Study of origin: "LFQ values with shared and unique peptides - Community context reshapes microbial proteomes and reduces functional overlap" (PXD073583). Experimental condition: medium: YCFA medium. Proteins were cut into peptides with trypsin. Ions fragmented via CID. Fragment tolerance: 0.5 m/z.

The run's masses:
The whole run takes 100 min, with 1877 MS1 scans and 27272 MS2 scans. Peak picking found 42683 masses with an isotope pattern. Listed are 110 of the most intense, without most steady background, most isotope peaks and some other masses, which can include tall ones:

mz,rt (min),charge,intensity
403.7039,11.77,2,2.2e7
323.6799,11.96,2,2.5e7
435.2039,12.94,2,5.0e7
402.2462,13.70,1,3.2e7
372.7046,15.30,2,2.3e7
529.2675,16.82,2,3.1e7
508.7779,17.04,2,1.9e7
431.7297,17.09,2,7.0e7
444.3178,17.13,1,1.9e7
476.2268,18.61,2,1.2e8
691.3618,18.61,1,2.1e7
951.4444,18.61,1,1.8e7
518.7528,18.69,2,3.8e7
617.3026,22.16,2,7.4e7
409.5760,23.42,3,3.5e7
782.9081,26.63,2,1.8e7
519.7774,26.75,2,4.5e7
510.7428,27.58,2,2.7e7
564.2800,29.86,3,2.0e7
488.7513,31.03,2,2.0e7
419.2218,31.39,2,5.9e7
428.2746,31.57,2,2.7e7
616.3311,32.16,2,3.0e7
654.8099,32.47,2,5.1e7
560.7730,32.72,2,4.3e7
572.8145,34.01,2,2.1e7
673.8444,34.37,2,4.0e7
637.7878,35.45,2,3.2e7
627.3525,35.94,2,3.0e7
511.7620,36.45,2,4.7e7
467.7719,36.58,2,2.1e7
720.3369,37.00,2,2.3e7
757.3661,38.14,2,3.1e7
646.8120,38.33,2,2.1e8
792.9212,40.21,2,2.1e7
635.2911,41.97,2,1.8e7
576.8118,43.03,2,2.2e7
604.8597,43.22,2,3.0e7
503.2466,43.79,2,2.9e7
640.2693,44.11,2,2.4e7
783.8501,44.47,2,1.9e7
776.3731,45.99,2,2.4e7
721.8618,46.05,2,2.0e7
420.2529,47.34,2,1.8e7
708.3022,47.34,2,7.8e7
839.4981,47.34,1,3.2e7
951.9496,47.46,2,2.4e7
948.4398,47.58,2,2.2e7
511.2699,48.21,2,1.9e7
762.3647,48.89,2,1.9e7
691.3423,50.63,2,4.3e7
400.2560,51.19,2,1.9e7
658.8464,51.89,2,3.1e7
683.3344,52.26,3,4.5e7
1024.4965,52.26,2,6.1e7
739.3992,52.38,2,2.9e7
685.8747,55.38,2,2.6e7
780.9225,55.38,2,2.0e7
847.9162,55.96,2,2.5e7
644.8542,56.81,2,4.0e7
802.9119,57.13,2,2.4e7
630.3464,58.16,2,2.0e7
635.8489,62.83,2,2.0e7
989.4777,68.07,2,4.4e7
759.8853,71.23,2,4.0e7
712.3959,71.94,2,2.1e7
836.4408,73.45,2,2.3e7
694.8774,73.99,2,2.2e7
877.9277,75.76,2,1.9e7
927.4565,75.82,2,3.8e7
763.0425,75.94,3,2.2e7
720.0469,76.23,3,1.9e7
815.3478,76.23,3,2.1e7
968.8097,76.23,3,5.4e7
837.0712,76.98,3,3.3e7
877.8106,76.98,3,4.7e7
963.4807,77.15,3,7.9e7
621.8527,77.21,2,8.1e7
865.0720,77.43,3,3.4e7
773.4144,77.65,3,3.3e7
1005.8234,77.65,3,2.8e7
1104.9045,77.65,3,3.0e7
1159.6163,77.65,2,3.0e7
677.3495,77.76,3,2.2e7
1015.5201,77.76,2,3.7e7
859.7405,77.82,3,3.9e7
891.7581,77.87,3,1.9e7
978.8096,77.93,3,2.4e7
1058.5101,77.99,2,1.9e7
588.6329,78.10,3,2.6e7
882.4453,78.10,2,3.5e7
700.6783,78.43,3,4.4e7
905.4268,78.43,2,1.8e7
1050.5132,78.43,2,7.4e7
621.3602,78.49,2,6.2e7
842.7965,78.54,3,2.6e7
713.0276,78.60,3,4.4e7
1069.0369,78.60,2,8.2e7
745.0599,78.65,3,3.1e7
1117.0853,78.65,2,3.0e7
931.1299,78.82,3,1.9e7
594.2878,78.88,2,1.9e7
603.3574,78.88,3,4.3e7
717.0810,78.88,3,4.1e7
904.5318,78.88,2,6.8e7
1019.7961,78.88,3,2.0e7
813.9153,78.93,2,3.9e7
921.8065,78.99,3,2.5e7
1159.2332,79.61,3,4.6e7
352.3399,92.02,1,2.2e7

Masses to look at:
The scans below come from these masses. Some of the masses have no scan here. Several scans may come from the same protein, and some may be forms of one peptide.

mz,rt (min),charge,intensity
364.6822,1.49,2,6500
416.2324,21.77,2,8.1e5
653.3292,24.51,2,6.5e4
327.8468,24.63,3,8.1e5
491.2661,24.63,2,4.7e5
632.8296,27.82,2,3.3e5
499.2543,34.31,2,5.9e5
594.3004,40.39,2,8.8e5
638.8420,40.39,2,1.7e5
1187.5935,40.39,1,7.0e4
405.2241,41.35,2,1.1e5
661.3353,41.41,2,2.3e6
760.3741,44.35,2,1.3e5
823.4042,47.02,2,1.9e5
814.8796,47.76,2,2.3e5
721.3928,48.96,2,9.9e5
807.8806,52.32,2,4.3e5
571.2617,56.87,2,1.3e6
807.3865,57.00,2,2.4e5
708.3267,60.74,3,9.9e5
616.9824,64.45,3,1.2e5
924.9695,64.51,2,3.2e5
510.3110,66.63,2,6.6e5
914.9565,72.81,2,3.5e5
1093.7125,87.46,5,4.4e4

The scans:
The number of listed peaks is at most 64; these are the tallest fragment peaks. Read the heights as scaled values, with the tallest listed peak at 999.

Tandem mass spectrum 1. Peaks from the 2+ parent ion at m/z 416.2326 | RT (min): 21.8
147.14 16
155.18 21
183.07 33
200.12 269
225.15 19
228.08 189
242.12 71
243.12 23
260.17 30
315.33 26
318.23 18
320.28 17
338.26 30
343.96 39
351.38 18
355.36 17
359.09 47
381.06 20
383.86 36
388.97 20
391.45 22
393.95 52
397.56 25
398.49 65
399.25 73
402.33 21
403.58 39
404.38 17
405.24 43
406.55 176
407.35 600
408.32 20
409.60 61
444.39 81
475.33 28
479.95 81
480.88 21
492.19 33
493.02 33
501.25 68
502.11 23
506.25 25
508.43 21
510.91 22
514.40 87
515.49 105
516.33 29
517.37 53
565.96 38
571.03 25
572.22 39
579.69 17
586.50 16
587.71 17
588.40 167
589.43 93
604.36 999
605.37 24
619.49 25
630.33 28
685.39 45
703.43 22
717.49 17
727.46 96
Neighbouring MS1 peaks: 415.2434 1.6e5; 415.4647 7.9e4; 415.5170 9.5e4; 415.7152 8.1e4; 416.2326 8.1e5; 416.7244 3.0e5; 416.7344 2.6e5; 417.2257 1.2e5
Top candidate: NLSQEIK (70%); else QVSDAAIK (15%)
More than one sequence is compatible with the scan.
Peak annotations, taking the likeliest candidate: y1 at 147.14, a2 at 200.12, b2 at 228.08, y2 at 260.17, b3 at 315.33, prec-18^2 at 407.35, y4 at 517.37, b5 at 572.22, y5 at 604.36, y5+i at 605.37, b6 at 685.39

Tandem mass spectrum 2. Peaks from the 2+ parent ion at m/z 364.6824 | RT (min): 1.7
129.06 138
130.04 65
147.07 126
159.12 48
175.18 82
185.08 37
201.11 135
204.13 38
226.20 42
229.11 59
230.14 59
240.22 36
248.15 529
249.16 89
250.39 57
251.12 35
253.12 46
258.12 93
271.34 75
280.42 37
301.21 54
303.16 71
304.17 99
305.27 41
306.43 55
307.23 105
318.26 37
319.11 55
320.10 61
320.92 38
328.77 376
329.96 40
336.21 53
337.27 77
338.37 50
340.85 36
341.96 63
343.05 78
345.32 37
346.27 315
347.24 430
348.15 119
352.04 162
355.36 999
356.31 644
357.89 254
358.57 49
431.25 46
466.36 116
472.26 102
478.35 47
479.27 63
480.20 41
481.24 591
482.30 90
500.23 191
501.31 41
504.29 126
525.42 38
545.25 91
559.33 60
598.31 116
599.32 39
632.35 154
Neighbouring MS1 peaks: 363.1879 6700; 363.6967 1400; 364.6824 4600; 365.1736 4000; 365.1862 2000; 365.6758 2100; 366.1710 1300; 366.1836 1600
Top candidate: not identified

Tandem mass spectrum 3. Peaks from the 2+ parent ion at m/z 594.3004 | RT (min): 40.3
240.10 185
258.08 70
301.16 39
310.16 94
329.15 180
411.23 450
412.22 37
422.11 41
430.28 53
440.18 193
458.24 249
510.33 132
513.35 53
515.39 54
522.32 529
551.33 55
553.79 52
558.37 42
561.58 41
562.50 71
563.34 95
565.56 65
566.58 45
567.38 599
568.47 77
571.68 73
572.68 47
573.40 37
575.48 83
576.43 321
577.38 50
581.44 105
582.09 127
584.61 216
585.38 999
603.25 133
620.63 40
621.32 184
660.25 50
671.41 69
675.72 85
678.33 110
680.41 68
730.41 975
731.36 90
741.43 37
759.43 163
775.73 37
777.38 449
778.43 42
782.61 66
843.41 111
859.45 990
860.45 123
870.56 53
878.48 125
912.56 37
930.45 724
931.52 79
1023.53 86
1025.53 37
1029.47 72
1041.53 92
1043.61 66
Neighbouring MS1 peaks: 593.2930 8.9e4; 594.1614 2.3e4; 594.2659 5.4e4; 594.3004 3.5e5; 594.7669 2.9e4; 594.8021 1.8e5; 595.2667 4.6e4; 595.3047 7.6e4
Top candidate: GSLAEYGVTYK (99%)
Source protein: Cystathionine beta-lyase family protein involved in aluminum resistance (SAMN02745229_01078, A0A1M5WMY5, Butyrivibrio fibrisolvens)
Peak annotations: b3-18 at 240.10, b3 at 258.08, a4 at 301.16, y2 at 310.16, b4 at 329.15, y3 at 411.23, y3+i at 412.22, b5-18 at 440.18, b5 at 458.24, y4 at 510.33, y9^2 at 522.32, y5 at 567.38, y5+i at 568.47, prec-18^2 at 585.38, b6-18 at 603.25, b6 at 621.32, b7-18 at 660.25, b7 at 678.33, y6 at 730.41, y6+i at 731.36, b8-18 at 759.43, b8 at 777.38, b8+i at 778.43, y7 at 859.45, b9 at 878.48, y8-18 at 912.56, y8 at 930.45, y8+i at 931.52, b10-18 at 1023.53, y9-18 at 1025.53, b10 at 1041.53, y9 at 1043.61

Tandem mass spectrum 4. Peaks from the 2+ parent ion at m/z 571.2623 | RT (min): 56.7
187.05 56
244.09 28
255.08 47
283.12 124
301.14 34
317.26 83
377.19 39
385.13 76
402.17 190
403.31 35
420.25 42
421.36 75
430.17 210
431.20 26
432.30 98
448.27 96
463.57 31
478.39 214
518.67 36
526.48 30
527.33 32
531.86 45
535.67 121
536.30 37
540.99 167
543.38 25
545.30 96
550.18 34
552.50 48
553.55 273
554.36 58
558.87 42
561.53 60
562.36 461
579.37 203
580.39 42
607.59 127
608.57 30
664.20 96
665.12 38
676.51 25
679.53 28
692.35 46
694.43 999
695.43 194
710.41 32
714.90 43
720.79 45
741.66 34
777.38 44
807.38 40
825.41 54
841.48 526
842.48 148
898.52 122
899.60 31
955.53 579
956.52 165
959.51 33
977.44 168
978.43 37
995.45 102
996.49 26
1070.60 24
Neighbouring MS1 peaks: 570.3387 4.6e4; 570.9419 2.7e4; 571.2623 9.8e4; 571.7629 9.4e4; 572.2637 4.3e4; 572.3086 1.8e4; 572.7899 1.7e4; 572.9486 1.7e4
Top candidate: ADGGFDFDGIK (99%)
Source protein: Cystathionine beta-lyase family protein involved in aluminum resistance (SAMN02745229_01078, A0A1M5WMY5, Butyrivibrio fibrisolvens)
Peak annotations: b2 at 187.05, b3 at 244.09, b4-18 at 283.12, b4 at 301.14, y3 at 317.26, a5 at 420.25, y7^2 at 421.36, b5-18 at 430.17, b5-18+i at 431.20, y4 at 432.30, b5 at 448.27, y9^2 at 478.39, y10^2 at 535.67, b6-18 at 545.30, prec-18^2 at 562.36, y5 at 579.37, y5+i at 580.39, b7-18 at 692.35, y6 at 694.43, y6+i at 695.43, b7 at 710.41, b8-18 at 807.38, b8 at 825.41, y7 at 841.48, y7+i at 842.48, y8 at 898.52, y8+i at 899.60, y9 at 955.53, y9+i at 956.52, b10-18 at 977.44, b10-18+i at 978.43, b10 at 995.45, b10+i at 996.49, y10 at 1070.60

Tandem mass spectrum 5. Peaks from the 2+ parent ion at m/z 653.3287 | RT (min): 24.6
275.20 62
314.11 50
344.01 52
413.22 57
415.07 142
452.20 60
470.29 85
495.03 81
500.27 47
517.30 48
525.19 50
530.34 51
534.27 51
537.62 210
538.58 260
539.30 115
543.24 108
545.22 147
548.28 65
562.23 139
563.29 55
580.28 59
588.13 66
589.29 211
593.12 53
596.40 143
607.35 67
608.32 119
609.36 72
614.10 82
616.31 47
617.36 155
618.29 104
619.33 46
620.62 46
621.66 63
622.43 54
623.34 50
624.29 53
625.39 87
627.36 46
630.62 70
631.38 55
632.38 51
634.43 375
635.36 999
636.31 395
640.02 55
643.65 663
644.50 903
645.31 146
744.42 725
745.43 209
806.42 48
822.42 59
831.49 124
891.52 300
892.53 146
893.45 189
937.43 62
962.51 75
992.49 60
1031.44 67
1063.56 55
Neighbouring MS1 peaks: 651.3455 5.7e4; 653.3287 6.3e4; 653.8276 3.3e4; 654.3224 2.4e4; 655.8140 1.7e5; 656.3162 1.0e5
Top candidate: NDNAFPVTGDKK (90%)
Source protein: beta-N-acetylhexosaminidase (SAMN02745229_01788, A0A1M5YXQ4, Butyrivibrio fibrisolvens)
Peak annotations: y2 at 275.20, b3 at 344.01, b4 at 415.07, a5 at 534.27, b5-17 at 545.22, y5 at 548.28, b5 at 562.23, b5+i at 563.29, y11^2 at 596.40, prec-18^2 at 644.50, y7 at 744.42, y7+i at 745.43, a8 at 831.49, y8 at 891.52, y8+i at 892.53, y9 at 962.51, b10 at 1031.44

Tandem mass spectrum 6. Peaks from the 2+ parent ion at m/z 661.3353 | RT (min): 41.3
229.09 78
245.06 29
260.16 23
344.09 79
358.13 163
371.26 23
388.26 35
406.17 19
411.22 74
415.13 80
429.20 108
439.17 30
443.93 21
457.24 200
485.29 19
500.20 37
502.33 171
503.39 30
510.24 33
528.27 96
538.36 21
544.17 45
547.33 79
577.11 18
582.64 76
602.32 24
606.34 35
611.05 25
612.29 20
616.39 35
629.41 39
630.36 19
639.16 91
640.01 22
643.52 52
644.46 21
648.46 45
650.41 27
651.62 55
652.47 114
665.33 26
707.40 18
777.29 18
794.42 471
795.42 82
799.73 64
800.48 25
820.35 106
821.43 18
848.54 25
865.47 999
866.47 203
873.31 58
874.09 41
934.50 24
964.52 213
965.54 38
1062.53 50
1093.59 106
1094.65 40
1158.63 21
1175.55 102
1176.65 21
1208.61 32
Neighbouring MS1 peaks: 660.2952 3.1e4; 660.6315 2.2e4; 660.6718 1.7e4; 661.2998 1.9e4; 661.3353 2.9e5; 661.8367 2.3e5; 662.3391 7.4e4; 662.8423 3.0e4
Top candidate: IDEVAEYNQLK (99%)
Source protein: Cystathionine beta-lyase family protein involved in aluminum resistance (SAMN02745229_01078, A0A1M5WMY5, Butyrivibrio fibrisolvens)
Peak annotations: b2 at 229.09, y2 at 260.16, b3 at 358.13, y3-17 at 371.26, y3 at 388.26, a4 at 429.20, b4-18 at 439.17, b4 at 457.24, y4-17 at 485.29, y4 at 502.33, y4+i at 503.39, b5-18 at 510.24, b5 at 528.27, y9^2 at 547.33, b6-18 at 639.16, b6-18+i at 640.01, prec-18^2 at 652.47, y5 at 665.33, y6 at 794.42, y6+i at 795.42, b7 at 820.35, b7+i at 821.43, y7 at 865.47, y7+i at 866.47, b8 at 934.50, y8 at 964.52, y8+i at 965.54, b9 at 1062.53, y9 at 1093.59, y9+i at 1094.65, b10-17 at 1158.63, b10 at 1175.55, b10+i at 1176.65, y10 at 1208.61

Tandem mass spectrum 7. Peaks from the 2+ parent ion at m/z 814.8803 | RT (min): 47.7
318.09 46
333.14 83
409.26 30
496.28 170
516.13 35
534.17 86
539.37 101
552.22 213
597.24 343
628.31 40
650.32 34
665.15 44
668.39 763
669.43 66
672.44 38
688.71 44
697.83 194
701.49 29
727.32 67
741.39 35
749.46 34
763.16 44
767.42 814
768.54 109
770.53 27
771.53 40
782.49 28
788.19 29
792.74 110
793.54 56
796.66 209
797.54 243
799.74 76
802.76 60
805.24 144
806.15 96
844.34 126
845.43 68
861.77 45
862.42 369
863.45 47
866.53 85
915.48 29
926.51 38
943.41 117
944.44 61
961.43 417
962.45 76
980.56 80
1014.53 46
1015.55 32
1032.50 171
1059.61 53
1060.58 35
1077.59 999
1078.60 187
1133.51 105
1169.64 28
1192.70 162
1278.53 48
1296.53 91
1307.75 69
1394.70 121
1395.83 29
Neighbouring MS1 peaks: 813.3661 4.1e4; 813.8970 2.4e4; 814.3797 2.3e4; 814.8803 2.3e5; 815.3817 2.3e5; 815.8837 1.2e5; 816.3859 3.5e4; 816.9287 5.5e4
Top candidate: SFSDDPNVVATYGTR (99%)
Source protein: beta-N-acetylhexosaminidase (SAMN02745229_01788, A0A1M5YXQ4, Butyrivibrio fibrisolvens)
Peak annotations: y3 at 333.14, a4 at 409.26, y4 at 496.28, b5-18 at 534.17, y10^2 at 539.37, b5 at 552.22, y5 at 597.24, y6-18 at 650.32, y6 at 668.39, y6+i at 669.43, y13^2 at 697.83, y7-18 at 749.46, y7 at 767.42, y7+i at 768.54, y14^2 at 771.53, b8-18 at 844.34, b8 at 862.42, b8+i at 863.45, y8 at 866.53, b9-18 at 943.41, b9 at 961.43, y9 at 980.56, b10-18 at 1014.53, b10 at 1032.50, y10-18 at 1059.61, y10 at 1077.59, y10+i at 1078.60, b11 at 1133.51, y11 at 1192.70, b12-18 at 1278.53, b12 at 1296.53, y12 at 1307.75, y13 at 1394.70, y13+i at 1395.83

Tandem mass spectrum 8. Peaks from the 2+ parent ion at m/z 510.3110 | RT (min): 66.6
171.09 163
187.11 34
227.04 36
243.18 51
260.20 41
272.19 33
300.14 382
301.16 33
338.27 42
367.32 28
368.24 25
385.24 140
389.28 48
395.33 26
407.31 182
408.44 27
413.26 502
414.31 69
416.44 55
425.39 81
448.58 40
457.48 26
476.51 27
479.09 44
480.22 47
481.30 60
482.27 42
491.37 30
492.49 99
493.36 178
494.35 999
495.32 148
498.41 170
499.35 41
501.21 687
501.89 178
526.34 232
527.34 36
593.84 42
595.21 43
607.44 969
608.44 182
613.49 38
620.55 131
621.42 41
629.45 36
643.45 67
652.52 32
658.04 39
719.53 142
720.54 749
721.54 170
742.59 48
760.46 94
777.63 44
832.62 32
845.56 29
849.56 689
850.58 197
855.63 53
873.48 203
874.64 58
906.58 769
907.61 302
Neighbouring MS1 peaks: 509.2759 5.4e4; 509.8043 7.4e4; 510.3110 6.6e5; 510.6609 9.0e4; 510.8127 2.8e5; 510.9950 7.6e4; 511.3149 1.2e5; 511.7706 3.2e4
Top candidate: IGELISFIK (99%)
Source protein: Cystathionine beta-lyase family protein involved in aluminum resistance (SAMN02745229_01078, A0A1M5WMY5, Butyrivibrio fibrisolvens)
Peak annotations: b2 at 171.09, y2-17 at 243.18, y2 at 260.20, a3 at 272.19, b3 at 300.14, a4 at 385.24, y3-18 at 389.28, b4-18 at 395.33, y3 at 407.31, y3+i at 408.44, b4 at 413.26, b4+i at 414.31, y7^2 at 425.39, y4 at 494.35, y4+i at 495.32, a5 at 498.41, prec-18^2 at 501.21, b5 at 526.34, b5+i at 527.34, y5 at 607.44, y5+i at 608.44, b6 at 613.49, y6 at 720.54, y6+i at 721.54, b7 at 760.46, a8 at 845.56, y7 at 849.56, y7+i at 850.58, b8-18 at 855.63, b8 at 873.48, b8+i at 874.64, y8 at 906.58, y8+i at 907.61

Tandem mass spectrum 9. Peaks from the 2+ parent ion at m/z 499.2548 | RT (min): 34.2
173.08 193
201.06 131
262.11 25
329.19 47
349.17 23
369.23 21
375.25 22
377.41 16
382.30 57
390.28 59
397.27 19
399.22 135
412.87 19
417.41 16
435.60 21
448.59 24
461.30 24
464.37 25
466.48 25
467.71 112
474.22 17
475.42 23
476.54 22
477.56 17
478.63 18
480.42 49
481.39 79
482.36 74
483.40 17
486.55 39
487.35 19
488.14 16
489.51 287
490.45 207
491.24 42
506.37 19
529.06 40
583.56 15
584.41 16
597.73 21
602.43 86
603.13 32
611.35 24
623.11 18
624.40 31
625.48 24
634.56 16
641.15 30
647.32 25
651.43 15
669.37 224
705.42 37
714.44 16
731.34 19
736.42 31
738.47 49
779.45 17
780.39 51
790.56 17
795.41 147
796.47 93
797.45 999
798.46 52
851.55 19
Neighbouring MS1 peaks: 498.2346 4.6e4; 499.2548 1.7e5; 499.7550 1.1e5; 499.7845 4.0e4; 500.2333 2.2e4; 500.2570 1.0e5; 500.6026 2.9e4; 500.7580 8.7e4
Top candidate: TVQYMLDK (99%)
Source protein: Cystathionine beta-lyase family protein involved in aluminum resistance (SAMN02745229_01078, A0A1M5WMY5, Butyrivibrio fibrisolvens)
Peak annotations: a2 at 173.08, b2 at 201.06, y2 at 262.11, b3 at 329.19, y3 at 375.25, y6^2 at 399.22, y5 at 669.37, b6 at 736.42, y6-17 at 780.39, y6 at 797.45, y6+i at 798.46

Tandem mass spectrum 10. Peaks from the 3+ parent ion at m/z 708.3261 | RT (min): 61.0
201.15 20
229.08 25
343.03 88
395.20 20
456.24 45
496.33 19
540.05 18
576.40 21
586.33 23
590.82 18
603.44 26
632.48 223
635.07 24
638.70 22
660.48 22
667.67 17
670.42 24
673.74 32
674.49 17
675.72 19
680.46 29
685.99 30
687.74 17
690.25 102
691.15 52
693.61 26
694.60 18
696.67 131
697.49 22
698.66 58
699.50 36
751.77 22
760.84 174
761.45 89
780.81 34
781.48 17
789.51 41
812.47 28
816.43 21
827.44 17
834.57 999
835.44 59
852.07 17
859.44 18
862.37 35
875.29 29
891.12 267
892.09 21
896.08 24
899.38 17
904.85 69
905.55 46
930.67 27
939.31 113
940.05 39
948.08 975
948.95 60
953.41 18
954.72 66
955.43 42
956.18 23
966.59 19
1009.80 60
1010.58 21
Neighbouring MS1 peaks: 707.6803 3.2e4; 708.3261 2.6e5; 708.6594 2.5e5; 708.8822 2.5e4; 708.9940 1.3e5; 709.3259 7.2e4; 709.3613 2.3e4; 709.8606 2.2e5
Top candidate: unknown

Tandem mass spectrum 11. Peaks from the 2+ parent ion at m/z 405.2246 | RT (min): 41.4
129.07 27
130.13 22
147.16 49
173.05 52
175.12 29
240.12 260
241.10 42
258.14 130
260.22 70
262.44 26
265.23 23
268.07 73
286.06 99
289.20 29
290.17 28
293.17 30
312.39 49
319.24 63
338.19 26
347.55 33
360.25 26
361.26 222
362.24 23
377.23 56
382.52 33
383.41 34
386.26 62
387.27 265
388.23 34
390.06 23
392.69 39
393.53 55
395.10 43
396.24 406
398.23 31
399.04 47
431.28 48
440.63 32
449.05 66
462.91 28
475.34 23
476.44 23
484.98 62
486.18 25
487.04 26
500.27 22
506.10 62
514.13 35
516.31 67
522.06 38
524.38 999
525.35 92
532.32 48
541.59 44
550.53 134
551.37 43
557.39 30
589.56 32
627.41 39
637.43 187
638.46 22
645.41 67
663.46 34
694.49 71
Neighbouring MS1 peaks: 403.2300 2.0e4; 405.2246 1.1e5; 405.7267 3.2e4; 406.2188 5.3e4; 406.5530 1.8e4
Top candidate: N(+0.98)GIYTLK (50%); else N(+0.98)GIYTIK (50%)
Leucine and isoleucine cannot be told apart here.
Source protein: Zinc-ribbon domain-containing protein (SAMN02745229_00056, A0A1M5PPJ1, Butyrivibrio fibrisolvens)
Peak annotations, taking the likeliest candidate: y1 at 147.16, b2 at 173.05, a3 at 258.14, y2 at 260.22, b3-18 at 268.07, b3 at 286.06, y3 at 361.26, y3+i at 362.24, prec-18^2 at 396.24, b4-18 at 431.28, y4 at 524.38, y4+i at 525.35, b5-18 at 532.32, y5 at 637.43, y5+i at 638.46, b6-18 at 645.41, b6 at 663.46, y6 at 694.49

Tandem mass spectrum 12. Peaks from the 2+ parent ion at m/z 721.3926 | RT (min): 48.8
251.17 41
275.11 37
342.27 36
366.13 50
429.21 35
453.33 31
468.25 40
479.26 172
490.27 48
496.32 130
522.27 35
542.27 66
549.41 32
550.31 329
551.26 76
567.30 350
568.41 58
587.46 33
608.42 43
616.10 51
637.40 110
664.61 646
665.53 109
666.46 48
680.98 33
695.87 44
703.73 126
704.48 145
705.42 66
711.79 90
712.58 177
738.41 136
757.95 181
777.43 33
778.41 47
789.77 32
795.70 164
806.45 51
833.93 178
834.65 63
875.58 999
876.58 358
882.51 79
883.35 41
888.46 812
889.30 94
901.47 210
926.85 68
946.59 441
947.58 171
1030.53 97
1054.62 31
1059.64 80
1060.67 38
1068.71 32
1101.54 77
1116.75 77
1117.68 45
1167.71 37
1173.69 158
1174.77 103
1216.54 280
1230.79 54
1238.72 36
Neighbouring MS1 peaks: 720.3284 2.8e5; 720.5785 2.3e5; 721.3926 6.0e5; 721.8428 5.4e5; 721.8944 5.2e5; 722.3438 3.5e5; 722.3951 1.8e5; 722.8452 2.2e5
Top candidate: NPGGGLAPIGGYIAGK (99%)
Source protein: Cystathionine beta-lyase family protein involved in aluminum resistance (SAMN02745229_01078, A0A1M5WMY5, Butyrivibrio fibrisolvens)
Peak annotations: b3-18 at 251.17, y3 at 275.11, b5-17 at 366.13, a6 at 468.25, b6-17 at 479.26, b6 at 496.32, b7-18 at 549.41, b7-17 at 550.31, b7 at 567.30, b7+i at 568.41, y13^2 at 587.46, y6 at 608.42, y14^2 at 616.10, y15^2 at 664.61, prec-18^2 at 712.58, b9 at 777.43, y8 at 778.41, b10 at 834.65, y9 at 875.58, y9+i at 876.58, y10 at 946.59, y10+i at 947.58, b12 at 1054.62, y11 at 1059.64, y11+i at 1060.67, y12 at 1116.75, y12+i at 1117.68, b13 at 1167.71, y13 at 1173.69, y13+i at 1174.77, y14 at 1230.79, b14 at 1238.72

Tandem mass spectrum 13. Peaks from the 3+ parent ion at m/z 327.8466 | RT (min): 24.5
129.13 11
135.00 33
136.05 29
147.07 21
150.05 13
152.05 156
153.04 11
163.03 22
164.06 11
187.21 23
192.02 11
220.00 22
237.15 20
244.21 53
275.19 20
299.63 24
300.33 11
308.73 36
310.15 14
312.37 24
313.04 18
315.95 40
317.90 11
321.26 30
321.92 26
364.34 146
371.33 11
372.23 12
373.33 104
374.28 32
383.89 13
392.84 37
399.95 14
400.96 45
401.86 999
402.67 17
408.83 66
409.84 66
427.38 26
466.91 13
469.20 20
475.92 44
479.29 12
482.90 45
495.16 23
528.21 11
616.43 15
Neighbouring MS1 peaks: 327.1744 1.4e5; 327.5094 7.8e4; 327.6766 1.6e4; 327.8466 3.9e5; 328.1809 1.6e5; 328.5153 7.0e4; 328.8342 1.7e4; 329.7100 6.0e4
Top candidate: YSLDEVKK (99%)
Source protein: Serine hydroxymethyltransferase (glyA, A0A1M5ZMR8, Butyrivibrio fibrisolvens)
Peak annotations: y1 at 147.07, b3 at 364.34

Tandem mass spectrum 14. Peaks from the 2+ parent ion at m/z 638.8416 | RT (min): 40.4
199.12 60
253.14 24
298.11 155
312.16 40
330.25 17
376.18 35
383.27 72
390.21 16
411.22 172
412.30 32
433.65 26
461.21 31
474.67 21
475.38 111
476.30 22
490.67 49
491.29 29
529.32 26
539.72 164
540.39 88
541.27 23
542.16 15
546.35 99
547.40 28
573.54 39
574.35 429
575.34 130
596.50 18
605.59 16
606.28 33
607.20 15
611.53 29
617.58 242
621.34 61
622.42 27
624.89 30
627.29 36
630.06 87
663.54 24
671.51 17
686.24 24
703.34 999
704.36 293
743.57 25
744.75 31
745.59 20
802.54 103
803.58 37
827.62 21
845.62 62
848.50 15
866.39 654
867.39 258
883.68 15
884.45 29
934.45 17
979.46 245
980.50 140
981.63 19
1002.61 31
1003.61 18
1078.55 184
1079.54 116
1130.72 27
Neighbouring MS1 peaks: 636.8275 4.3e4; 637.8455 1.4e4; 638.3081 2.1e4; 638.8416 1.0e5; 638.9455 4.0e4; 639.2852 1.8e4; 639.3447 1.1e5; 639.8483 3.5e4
Top candidate: VVVLYPSEDQK (99%)
Source protein: beta-N-acetylhexosaminidase (SAMN02745229_01788, A0A1M5YXQ4, Butyrivibrio fibrisolvens)
Peak annotations: b2 at 199.12, b3 at 298.11, a4 at 383.27, y3 at 390.21, b4 at 411.22, b4+i at 412.30, y7^2 at 433.65, y9^2 at 539.72, a5 at 546.35, b5 at 574.35, b5+i at 575.34, y5 at 606.28, y5+i at 607.20, prec-18^2 at 630.06, y6-17 at 686.24, y6 at 703.34, y6+i at 704.36, y7 at 866.39, y7+i at 867.39, y8 at 979.46, y8+i at 980.50, b9 at 1002.61, b9+i at 1003.61, y9 at 1078.55, y9+i at 1079.54

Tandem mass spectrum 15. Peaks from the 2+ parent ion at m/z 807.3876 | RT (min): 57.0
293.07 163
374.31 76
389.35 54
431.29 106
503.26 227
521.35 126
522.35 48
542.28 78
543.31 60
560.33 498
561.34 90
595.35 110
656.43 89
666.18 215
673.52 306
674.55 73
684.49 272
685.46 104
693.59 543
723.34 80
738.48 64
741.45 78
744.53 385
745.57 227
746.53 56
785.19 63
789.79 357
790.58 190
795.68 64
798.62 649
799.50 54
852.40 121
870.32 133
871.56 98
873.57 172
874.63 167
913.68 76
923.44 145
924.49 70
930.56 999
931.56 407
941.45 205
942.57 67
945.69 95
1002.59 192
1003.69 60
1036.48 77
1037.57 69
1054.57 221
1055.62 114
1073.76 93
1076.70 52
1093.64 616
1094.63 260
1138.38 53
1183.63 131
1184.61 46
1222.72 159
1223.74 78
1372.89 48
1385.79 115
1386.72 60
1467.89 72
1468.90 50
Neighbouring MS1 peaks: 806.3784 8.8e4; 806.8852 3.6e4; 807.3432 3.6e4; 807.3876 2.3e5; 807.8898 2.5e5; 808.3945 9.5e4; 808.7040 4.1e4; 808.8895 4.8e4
Top candidate: EVYEYGEAIENGLK (99%)
Source protein: Cystathionine beta-lyase family protein involved in aluminum resistance (SAMN02745229_01078, A0A1M5WMY5, Butyrivibrio fibrisolvens)
Peak annotations: b3-18 at 374.31, y4 at 431.29, b4-18 at 503.26, b4 at 521.35, b4+i at 522.35, y5 at 560.33, y5+i at 561.34, y6-17 or a5 at 656.43, y6 at 673.52, y6+i at 674.55, b5 or y12-18^2 at 684.49, y12^2 at 693.59, b6-18 at 723.34, b6 at 741.45, y7 at 744.53, y7+i at 745.57, prec-18^2 at 798.62, b7-18 at 852.40, b7 at 870.32, y8 at 873.57, b8-18 at 923.44, y9 at 930.56, y9+i at 931.56, b8 at 941.45, b8+i at 942.57, b9-18 at 1036.48, b9 at 1054.57, b9+i at 1055.62, y10-17 at 1076.70, y10 at 1093.64, y10+i at 1094.63, b10 at 1183.63, b10+i at 1184.61, y11 at 1222.72, y11+i at 1223.74, y12 at 1385.79, y12+i at 1386.72

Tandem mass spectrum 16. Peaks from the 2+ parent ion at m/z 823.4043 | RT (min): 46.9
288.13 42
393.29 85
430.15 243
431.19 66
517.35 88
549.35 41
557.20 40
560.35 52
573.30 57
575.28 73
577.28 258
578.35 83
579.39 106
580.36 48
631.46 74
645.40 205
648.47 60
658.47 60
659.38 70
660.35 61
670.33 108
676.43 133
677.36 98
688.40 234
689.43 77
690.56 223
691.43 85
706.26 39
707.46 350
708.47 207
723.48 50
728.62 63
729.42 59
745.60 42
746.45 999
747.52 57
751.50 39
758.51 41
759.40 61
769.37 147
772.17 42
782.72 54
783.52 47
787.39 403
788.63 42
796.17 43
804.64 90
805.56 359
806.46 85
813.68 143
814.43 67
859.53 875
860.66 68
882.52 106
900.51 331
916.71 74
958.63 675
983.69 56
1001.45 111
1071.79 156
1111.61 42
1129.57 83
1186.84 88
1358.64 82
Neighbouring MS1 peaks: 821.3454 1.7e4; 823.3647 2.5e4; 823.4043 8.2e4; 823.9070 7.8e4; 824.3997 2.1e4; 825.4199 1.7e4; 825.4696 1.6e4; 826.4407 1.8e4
Top candidate: AEDGSDIVITQNDIR (99%)
Source protein: Uncharacterized 2Fe-2 and 4Fe-4S clusters-containing protein, contains DUF4445 domain (SAMN02745229_03205, A0A1M6BSJ2, Butyrivibrio fibrisolvens)
Peak annotations: y4 at 517.35, b6-18 at 557.20, b6 at 575.28, y5 at 645.40, b7-18 at 670.33, b7 at 688.40, b7+i at 689.43, y13^2 at 723.48, y6 at 746.45, y6+i at 747.52, a8 at 759.40, b8-18 at 769.37, b8 at 787.39, y7 at 859.53, y7+i at 860.66, b9-18 at 882.52, b9 at 900.51, y8 at 958.63, b10-18 at 983.69, b10 at 1001.45, y9 at 1071.79, b11-18 at 1111.61, b11 at 1129.57, y10 at 1186.84, b13 at 1358.64

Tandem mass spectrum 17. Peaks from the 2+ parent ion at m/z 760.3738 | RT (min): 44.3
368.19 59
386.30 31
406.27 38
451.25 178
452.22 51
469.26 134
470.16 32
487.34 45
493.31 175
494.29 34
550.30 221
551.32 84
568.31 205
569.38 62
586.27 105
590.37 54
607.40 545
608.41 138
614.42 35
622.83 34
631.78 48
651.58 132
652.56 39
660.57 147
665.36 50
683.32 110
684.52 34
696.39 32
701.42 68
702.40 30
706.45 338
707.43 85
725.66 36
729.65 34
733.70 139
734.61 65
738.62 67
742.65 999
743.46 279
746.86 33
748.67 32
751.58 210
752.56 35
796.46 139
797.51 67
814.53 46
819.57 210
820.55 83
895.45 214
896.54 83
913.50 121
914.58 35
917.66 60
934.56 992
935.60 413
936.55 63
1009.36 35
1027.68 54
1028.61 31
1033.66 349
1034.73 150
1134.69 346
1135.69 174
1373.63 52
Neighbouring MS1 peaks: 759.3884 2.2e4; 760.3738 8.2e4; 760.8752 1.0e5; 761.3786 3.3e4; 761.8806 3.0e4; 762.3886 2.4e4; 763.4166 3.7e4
Top candidate: EAGQTVDLVNSMQK (99%)
Source protein: beta-N-acetylhexosaminidase (SAMN02745229_01788, A0A1M5YXQ4, Butyrivibrio fibrisolvens)
Peak annotations: b4-18 at 368.19, b4 at 386.30, y3 at 406.27, b5-18 at 469.26, b5-18+i at 470.16, b5 at 487.34, y4 at 493.31, y4+i at 494.29, b6-18 at 568.31, b6 at 586.27, y5-17 at 590.37, y5 at 607.40, y5+i at 608.41, y12-18^2 at 651.58, y12^2 at 660.57, b7-18 at 683.32, b7 at 701.42, b7+i at 702.40, y6 at 706.45, y6+i at 707.43, prec-18^2 at 751.58, b8-18 at 796.46, b8 at 814.53, y7 at 819.57, y7+i at 820.55, b9-18 at 895.45, b9 at 913.50, b9+i at 914.58, y8 at 934.56, y8+i at 935.60, b10 at 1027.68, b10+i at 1028.61, y9 at 1033.66, y9+i at 1034.73, y10 at 1134.69, y10+i at 1135.69, b13 at 1373.63

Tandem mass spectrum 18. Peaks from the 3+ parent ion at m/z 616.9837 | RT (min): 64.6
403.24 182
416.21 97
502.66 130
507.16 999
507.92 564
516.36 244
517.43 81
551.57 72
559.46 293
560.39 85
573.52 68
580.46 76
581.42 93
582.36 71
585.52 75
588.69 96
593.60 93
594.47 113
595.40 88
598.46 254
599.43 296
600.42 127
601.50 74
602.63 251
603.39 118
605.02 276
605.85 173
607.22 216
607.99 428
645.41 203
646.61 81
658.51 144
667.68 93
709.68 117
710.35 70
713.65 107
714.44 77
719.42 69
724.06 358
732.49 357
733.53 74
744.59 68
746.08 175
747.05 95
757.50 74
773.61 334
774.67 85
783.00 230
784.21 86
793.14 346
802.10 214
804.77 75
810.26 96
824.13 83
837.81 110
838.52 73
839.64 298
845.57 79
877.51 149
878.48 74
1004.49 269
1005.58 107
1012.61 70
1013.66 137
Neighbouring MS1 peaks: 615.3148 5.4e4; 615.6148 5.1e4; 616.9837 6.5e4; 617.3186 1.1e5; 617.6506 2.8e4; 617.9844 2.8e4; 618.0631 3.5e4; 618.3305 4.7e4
Top candidate: FVAVDNETGALSEIVER (90%)
Source protein: Zinc-ribbon domain-containing protein (SAMN02745229_00056, A0A1M5PPJ1, Butyrivibrio fibrisolvens)
Peak annotations: y3 at 403.24, y4 at 516.36, y4+i at 517.43, b11^2 at 559.46, y11^2 or b12^2 at 602.63, y5 at 645.41, b13-18^2 at 658.51, b14^2 at 724.06, y6 at 732.49, y6+i at 733.53, b15^2 at 773.61, y15^2 at 802.10, y7 at 845.57, b10 at 1004.49, b10+i at 1005.58

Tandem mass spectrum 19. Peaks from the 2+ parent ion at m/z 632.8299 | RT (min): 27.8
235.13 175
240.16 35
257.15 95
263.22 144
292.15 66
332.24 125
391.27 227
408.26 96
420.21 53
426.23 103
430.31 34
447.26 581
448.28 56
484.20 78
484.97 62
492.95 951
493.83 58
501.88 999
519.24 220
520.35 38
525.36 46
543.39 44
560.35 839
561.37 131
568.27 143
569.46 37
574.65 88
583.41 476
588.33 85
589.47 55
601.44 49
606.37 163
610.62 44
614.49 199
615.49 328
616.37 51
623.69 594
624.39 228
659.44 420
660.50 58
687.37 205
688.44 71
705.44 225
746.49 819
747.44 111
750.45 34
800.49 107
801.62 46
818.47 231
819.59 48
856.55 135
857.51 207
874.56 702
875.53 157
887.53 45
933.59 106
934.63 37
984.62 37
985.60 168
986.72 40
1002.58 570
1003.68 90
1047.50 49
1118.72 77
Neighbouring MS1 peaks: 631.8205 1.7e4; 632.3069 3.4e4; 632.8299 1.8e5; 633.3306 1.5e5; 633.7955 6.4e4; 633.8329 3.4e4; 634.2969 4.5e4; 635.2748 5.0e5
Top candidate: VYQQSVIDNAK (99%)
Source protein: Serine hydroxymethyltransferase (glyA, A0A1M5ZMR8, Butyrivibrio fibrisolvens)
Peak annotations: a2 at 235.13, b2 at 263.22, y3 at 332.24, b3 at 391.27, y4-17 at 430.31, y4 at 447.26, y4+i at 448.28, y9-18^2 at 492.95, y9^2 at 501.88, b4 at 519.24, b4+i at 520.35, y5-17 at 543.39, y5 at 560.35, y5+i at 561.37, y10^2 at 583.41, b5-18 at 588.33, b5 at 606.37, prec-18^2 at 623.69, y6 at 659.44, y6+i at 660.50, b6-18 at 687.37, b6 at 705.44, y7 at 746.49, y7+i at 747.44, b7-18 at 800.49, b7 at 818.47, b7+i at 819.59, y8-18 at 856.55, y8-17 at 857.51, y8 at 874.56, y8+i at 875.53, b8 at 933.59, b8+i at 934.63, y9-18 at 984.62, y9-17 at 985.60, y9-17+i at 986.72, y9 at 1002.58, y9+i at 1003.68, b9 at 1047.50, b10 at 1118.72

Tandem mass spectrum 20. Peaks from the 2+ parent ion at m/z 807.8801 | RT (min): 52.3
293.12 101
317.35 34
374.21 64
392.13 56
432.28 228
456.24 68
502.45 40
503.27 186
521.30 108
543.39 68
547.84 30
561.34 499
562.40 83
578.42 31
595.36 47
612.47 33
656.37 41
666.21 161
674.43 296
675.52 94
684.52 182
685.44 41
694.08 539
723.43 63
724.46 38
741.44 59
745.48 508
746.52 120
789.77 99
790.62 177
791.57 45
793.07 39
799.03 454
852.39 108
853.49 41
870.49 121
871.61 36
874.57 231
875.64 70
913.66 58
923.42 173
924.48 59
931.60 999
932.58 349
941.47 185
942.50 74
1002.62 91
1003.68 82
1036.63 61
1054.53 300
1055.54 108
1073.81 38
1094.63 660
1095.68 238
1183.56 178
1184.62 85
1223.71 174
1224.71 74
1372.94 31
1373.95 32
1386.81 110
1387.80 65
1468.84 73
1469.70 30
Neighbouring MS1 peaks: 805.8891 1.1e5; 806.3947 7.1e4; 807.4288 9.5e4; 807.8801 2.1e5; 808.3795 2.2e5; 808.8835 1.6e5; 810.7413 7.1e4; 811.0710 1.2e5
Relative to scan 15, this peptide measures about 0.98 Da heavier. Recurring here: scan 15's b4, b6, b7, b8, b9, b10 and y12^2.
Top candidate: EVYEYGEAIEN(+0.98)GLK (98%)
Source protein: Cystathionine beta-lyase family protein involved in aluminum resistance (SAMN02745229_01078, A0A1M5WMY5, Butyrivibrio fibrisolvens)
Peak annotations: y3 at 317.35, b3-18 at 374.21, b3 at 392.13, y4 at 432.28, b4-18 at 503.27, b4 at 521.30, y5-18 at 543.39, y10^2 at 547.84, y5 at 561.34, y5+i at 562.40, y11^2 at 612.47, b5-18 at 666.21, y6 at 674.43, y6+i at 675.52, b5 at 684.52, b5+i at 685.44, y12^2 at 694.08, b6-18 at 723.43, b6-18+i at 724.46, b6 at 741.44, y7 at 745.48, y7+i at 746.52, prec-18^2 at 799.03, b7-18 at 852.39, b7-18+i at 853.49, b7 at 870.49, b7+i at 871.61, y8 at 874.57, y8+i at 875.64, b8-18 at 923.42, y9 at 931.60, y9+i at 932.58, b8 at 941.47, b8+i at 942.50, b9-18 at 1036.63, b9 at 1054.53, b9+i at 1055.54, y10 at 1094.63, y10+i at 1095.68, b10 at 1183.56, b10+i at 1184.62, y11 at 1223.71, y11+i at 1224.71, y12 at 1386.81, y12+i at 1387.80

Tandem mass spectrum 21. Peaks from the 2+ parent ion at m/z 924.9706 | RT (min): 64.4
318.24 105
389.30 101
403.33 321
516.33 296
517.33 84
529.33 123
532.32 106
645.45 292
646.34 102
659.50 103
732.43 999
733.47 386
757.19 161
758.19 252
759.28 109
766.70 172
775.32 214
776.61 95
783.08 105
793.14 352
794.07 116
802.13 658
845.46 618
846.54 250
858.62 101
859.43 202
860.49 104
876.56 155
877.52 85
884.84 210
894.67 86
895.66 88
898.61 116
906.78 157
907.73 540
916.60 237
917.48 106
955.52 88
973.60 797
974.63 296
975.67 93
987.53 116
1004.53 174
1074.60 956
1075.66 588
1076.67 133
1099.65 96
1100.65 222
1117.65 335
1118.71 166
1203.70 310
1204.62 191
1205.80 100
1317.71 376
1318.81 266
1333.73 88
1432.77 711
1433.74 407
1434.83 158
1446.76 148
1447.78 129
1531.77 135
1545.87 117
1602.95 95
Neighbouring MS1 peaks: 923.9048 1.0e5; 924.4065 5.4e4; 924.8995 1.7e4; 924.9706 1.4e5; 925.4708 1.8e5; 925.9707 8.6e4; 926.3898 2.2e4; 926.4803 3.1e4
The same neutral mass as scan 18, at another charge and at about the same time. Shared peaks include that scan's b10, y3, y4, y5, y6, y7 and y15^2.
Top candidate: FVAVDNETGALSEIVER (99%)
Source protein: Zinc-ribbon domain-containing protein (SAMN02745229_00056, A0A1M5PPJ1, Butyrivibrio fibrisolvens)
Peak annotations: b3 at 318.24, a4 at 389.30, y3 at 403.33, y4 at 516.33, y4+i at 517.33, b5 at 532.32, y5 at 645.45, b6 at 646.34, y12^2 at 659.50, y6 at 732.43, y6+i at 733.47, y14^2 at 766.70, b7 at 775.32, y15-18^2 at 793.14, y15^2 at 802.13, y7 at 845.46, y7+i at 846.54, b8-17 at 859.43, b8-17+i at 860.49, b8 at 876.56, b8+i at 877.52, y8 at 916.60, y8+i at 917.48, y9 at 973.60, y9+i at 974.63, b10-17 at 987.53, b10 at 1004.53, y10 at 1074.60, y10+i at 1075.66, b11-18 at 1099.65, b11-17 at 1100.65, b11 at 1117.65, b11+i at 1118.71, y11 at 1203.70, y12 at 1317.71, y12+i at 1318.81, b13 at 1333.73, y13 at 1432.77, y13+i at 1433.74, b14 at 1446.76, b14+i at 1447.78, y14 at 1531.77, b15 at 1545.87, y15 at 1602.95

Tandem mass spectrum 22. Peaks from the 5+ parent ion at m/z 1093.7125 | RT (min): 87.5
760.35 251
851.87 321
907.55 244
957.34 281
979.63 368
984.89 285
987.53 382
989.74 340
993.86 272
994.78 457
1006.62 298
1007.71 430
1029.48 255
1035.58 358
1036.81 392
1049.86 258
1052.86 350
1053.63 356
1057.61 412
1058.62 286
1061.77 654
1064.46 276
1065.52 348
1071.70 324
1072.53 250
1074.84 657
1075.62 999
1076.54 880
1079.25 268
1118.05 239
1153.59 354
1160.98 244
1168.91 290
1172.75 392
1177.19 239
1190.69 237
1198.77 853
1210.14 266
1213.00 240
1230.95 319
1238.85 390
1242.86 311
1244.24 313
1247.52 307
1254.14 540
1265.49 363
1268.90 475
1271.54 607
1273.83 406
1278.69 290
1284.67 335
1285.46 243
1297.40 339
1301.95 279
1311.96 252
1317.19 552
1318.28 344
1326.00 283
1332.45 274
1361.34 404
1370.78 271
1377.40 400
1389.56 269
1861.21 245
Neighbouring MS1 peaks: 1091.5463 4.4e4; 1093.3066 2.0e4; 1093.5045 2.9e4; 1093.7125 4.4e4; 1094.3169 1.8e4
Top candidate: no peptide assigned

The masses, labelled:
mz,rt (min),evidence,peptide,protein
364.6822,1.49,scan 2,unknown,-
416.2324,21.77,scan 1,NLSQEIK (uncertain),-
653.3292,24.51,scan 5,NDNAFPVTGDKK,beta-N-acetylhexosaminidase (A0A1M5YXQ4)
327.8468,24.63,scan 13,YSLDEVKK,glyA
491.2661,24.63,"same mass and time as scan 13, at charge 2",YSLDEVKK,glyA
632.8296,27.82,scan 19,VYQQSVIDNAK,glyA
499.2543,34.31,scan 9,TVQYMLDK,Cystathionine beta-lyase family protein involved in aluminum resistance (A0A1M5WMY5)
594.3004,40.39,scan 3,GSLAEYGVTYK,Cystathionine beta-lyase family protein involved in aluminum resistance (A0A1M5WMY5)
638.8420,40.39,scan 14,VVVLYPSEDQK,beta-N-acetylhexosaminidase (A0A1M5YXQ4)
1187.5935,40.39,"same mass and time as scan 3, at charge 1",GSLAEYGVTYK,Cystathionine beta-lyase family protein involved in aluminum resistance (A0A1M5WMY5)
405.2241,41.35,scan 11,N(+0.98)GIYTLK (I or L uncertain),Zinc-ribbon domain-containing protein (A0A1M5PPJ1)
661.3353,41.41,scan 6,IDEVAEYNQLK,Cystathionine beta-lyase family protein involved in aluminum resistance (A0A1M5WMY5)
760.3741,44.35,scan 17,EAGQTVDLVNSMQK,beta-N-acetylhexosaminidase (A0A1M5YXQ4)
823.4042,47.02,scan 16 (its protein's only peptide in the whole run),AEDGSDIVITQNDIR,"Uncharacterized 2Fe-2 and 4Fe-4S clusters-containing protein, contains DUF4445 domain (A0A1M6BSJ2) (rests on one peptide)"
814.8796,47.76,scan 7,SFSDDPNVVATYGTR,beta-N-acetylhexosaminidase (A0A1M5YXQ4)
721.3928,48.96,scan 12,NPGGGLAPIGGYIAGK,Cystathionine beta-lyase family protein involved in aluminum resistance (A0A1M5WMY5)
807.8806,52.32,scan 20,EVYEYGEAIEN(+0.98)GLK,Cystathionine beta-lyase family protein involved in aluminum resistance (A0A1M5WMY5)
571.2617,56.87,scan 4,ADGGFDFDGIK,Cystathionine beta-lyase family protein involved in aluminum resistance (A0A1M5WMY5)
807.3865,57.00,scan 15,EVYEYGEAIENGLK,Cystathionine beta-lyase family protein involved in aluminum resistance (A0A1M5WMY5)
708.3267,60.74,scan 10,unknown,-
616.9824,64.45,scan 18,FVAVDNETGALSEIVER,Zinc-ribbon domain-containing protein (A0A1M5PPJ1)
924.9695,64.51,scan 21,FVAVDNETGALSEIVER,Zinc-ribbon domain-containing protein (A0A1M5PPJ1)
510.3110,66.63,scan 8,IGELISFIK,Cystathionine beta-lyase family protein involved in aluminum resistance (A0A1M5WMY5)
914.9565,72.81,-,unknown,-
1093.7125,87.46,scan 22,unknown,-

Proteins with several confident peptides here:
- Scans 3, 4, 6, 8, 9, 12, 15 and 20: 7 peptides of Cystathionine beta-lyase family protein involved in aluminum resistance (SAMN02745229_01078, A0A1M5WMY5, Butyrivibrio fibrisolvens). These scans cover residues 18-31, 37-47, 140-150, 156-166, 195-203, 241-256 and 417-424 of its 434 residues.
- Scans 5, 7, 14 and 17: 4 peptides of beta-N-acetylhexosaminidase (SAMN02745229_01788, A0A1M5YXQ4, Butyrivibrio fibrisolvens). These scans cover residues 97-110, 195-209 and 448-470 of its 614 residues.
- Scans 11, 18 and 21: 2 peptides of Zinc-ribbon domain-containing protein (SAMN02745229_00056, A0A1M5PPJ1, Butyrivibrio fibrisolvens). These scans cover residues 199-205 and 289-305 of its 410 residues.
- Scans 13 and 19: 2 peptides of Serine hydroxymethyltransferase (glyA, A0A1M5ZMR8, Butyrivibrio fibrisolvens). These scans cover residues 2-9 and 284-294 of its 412 residues.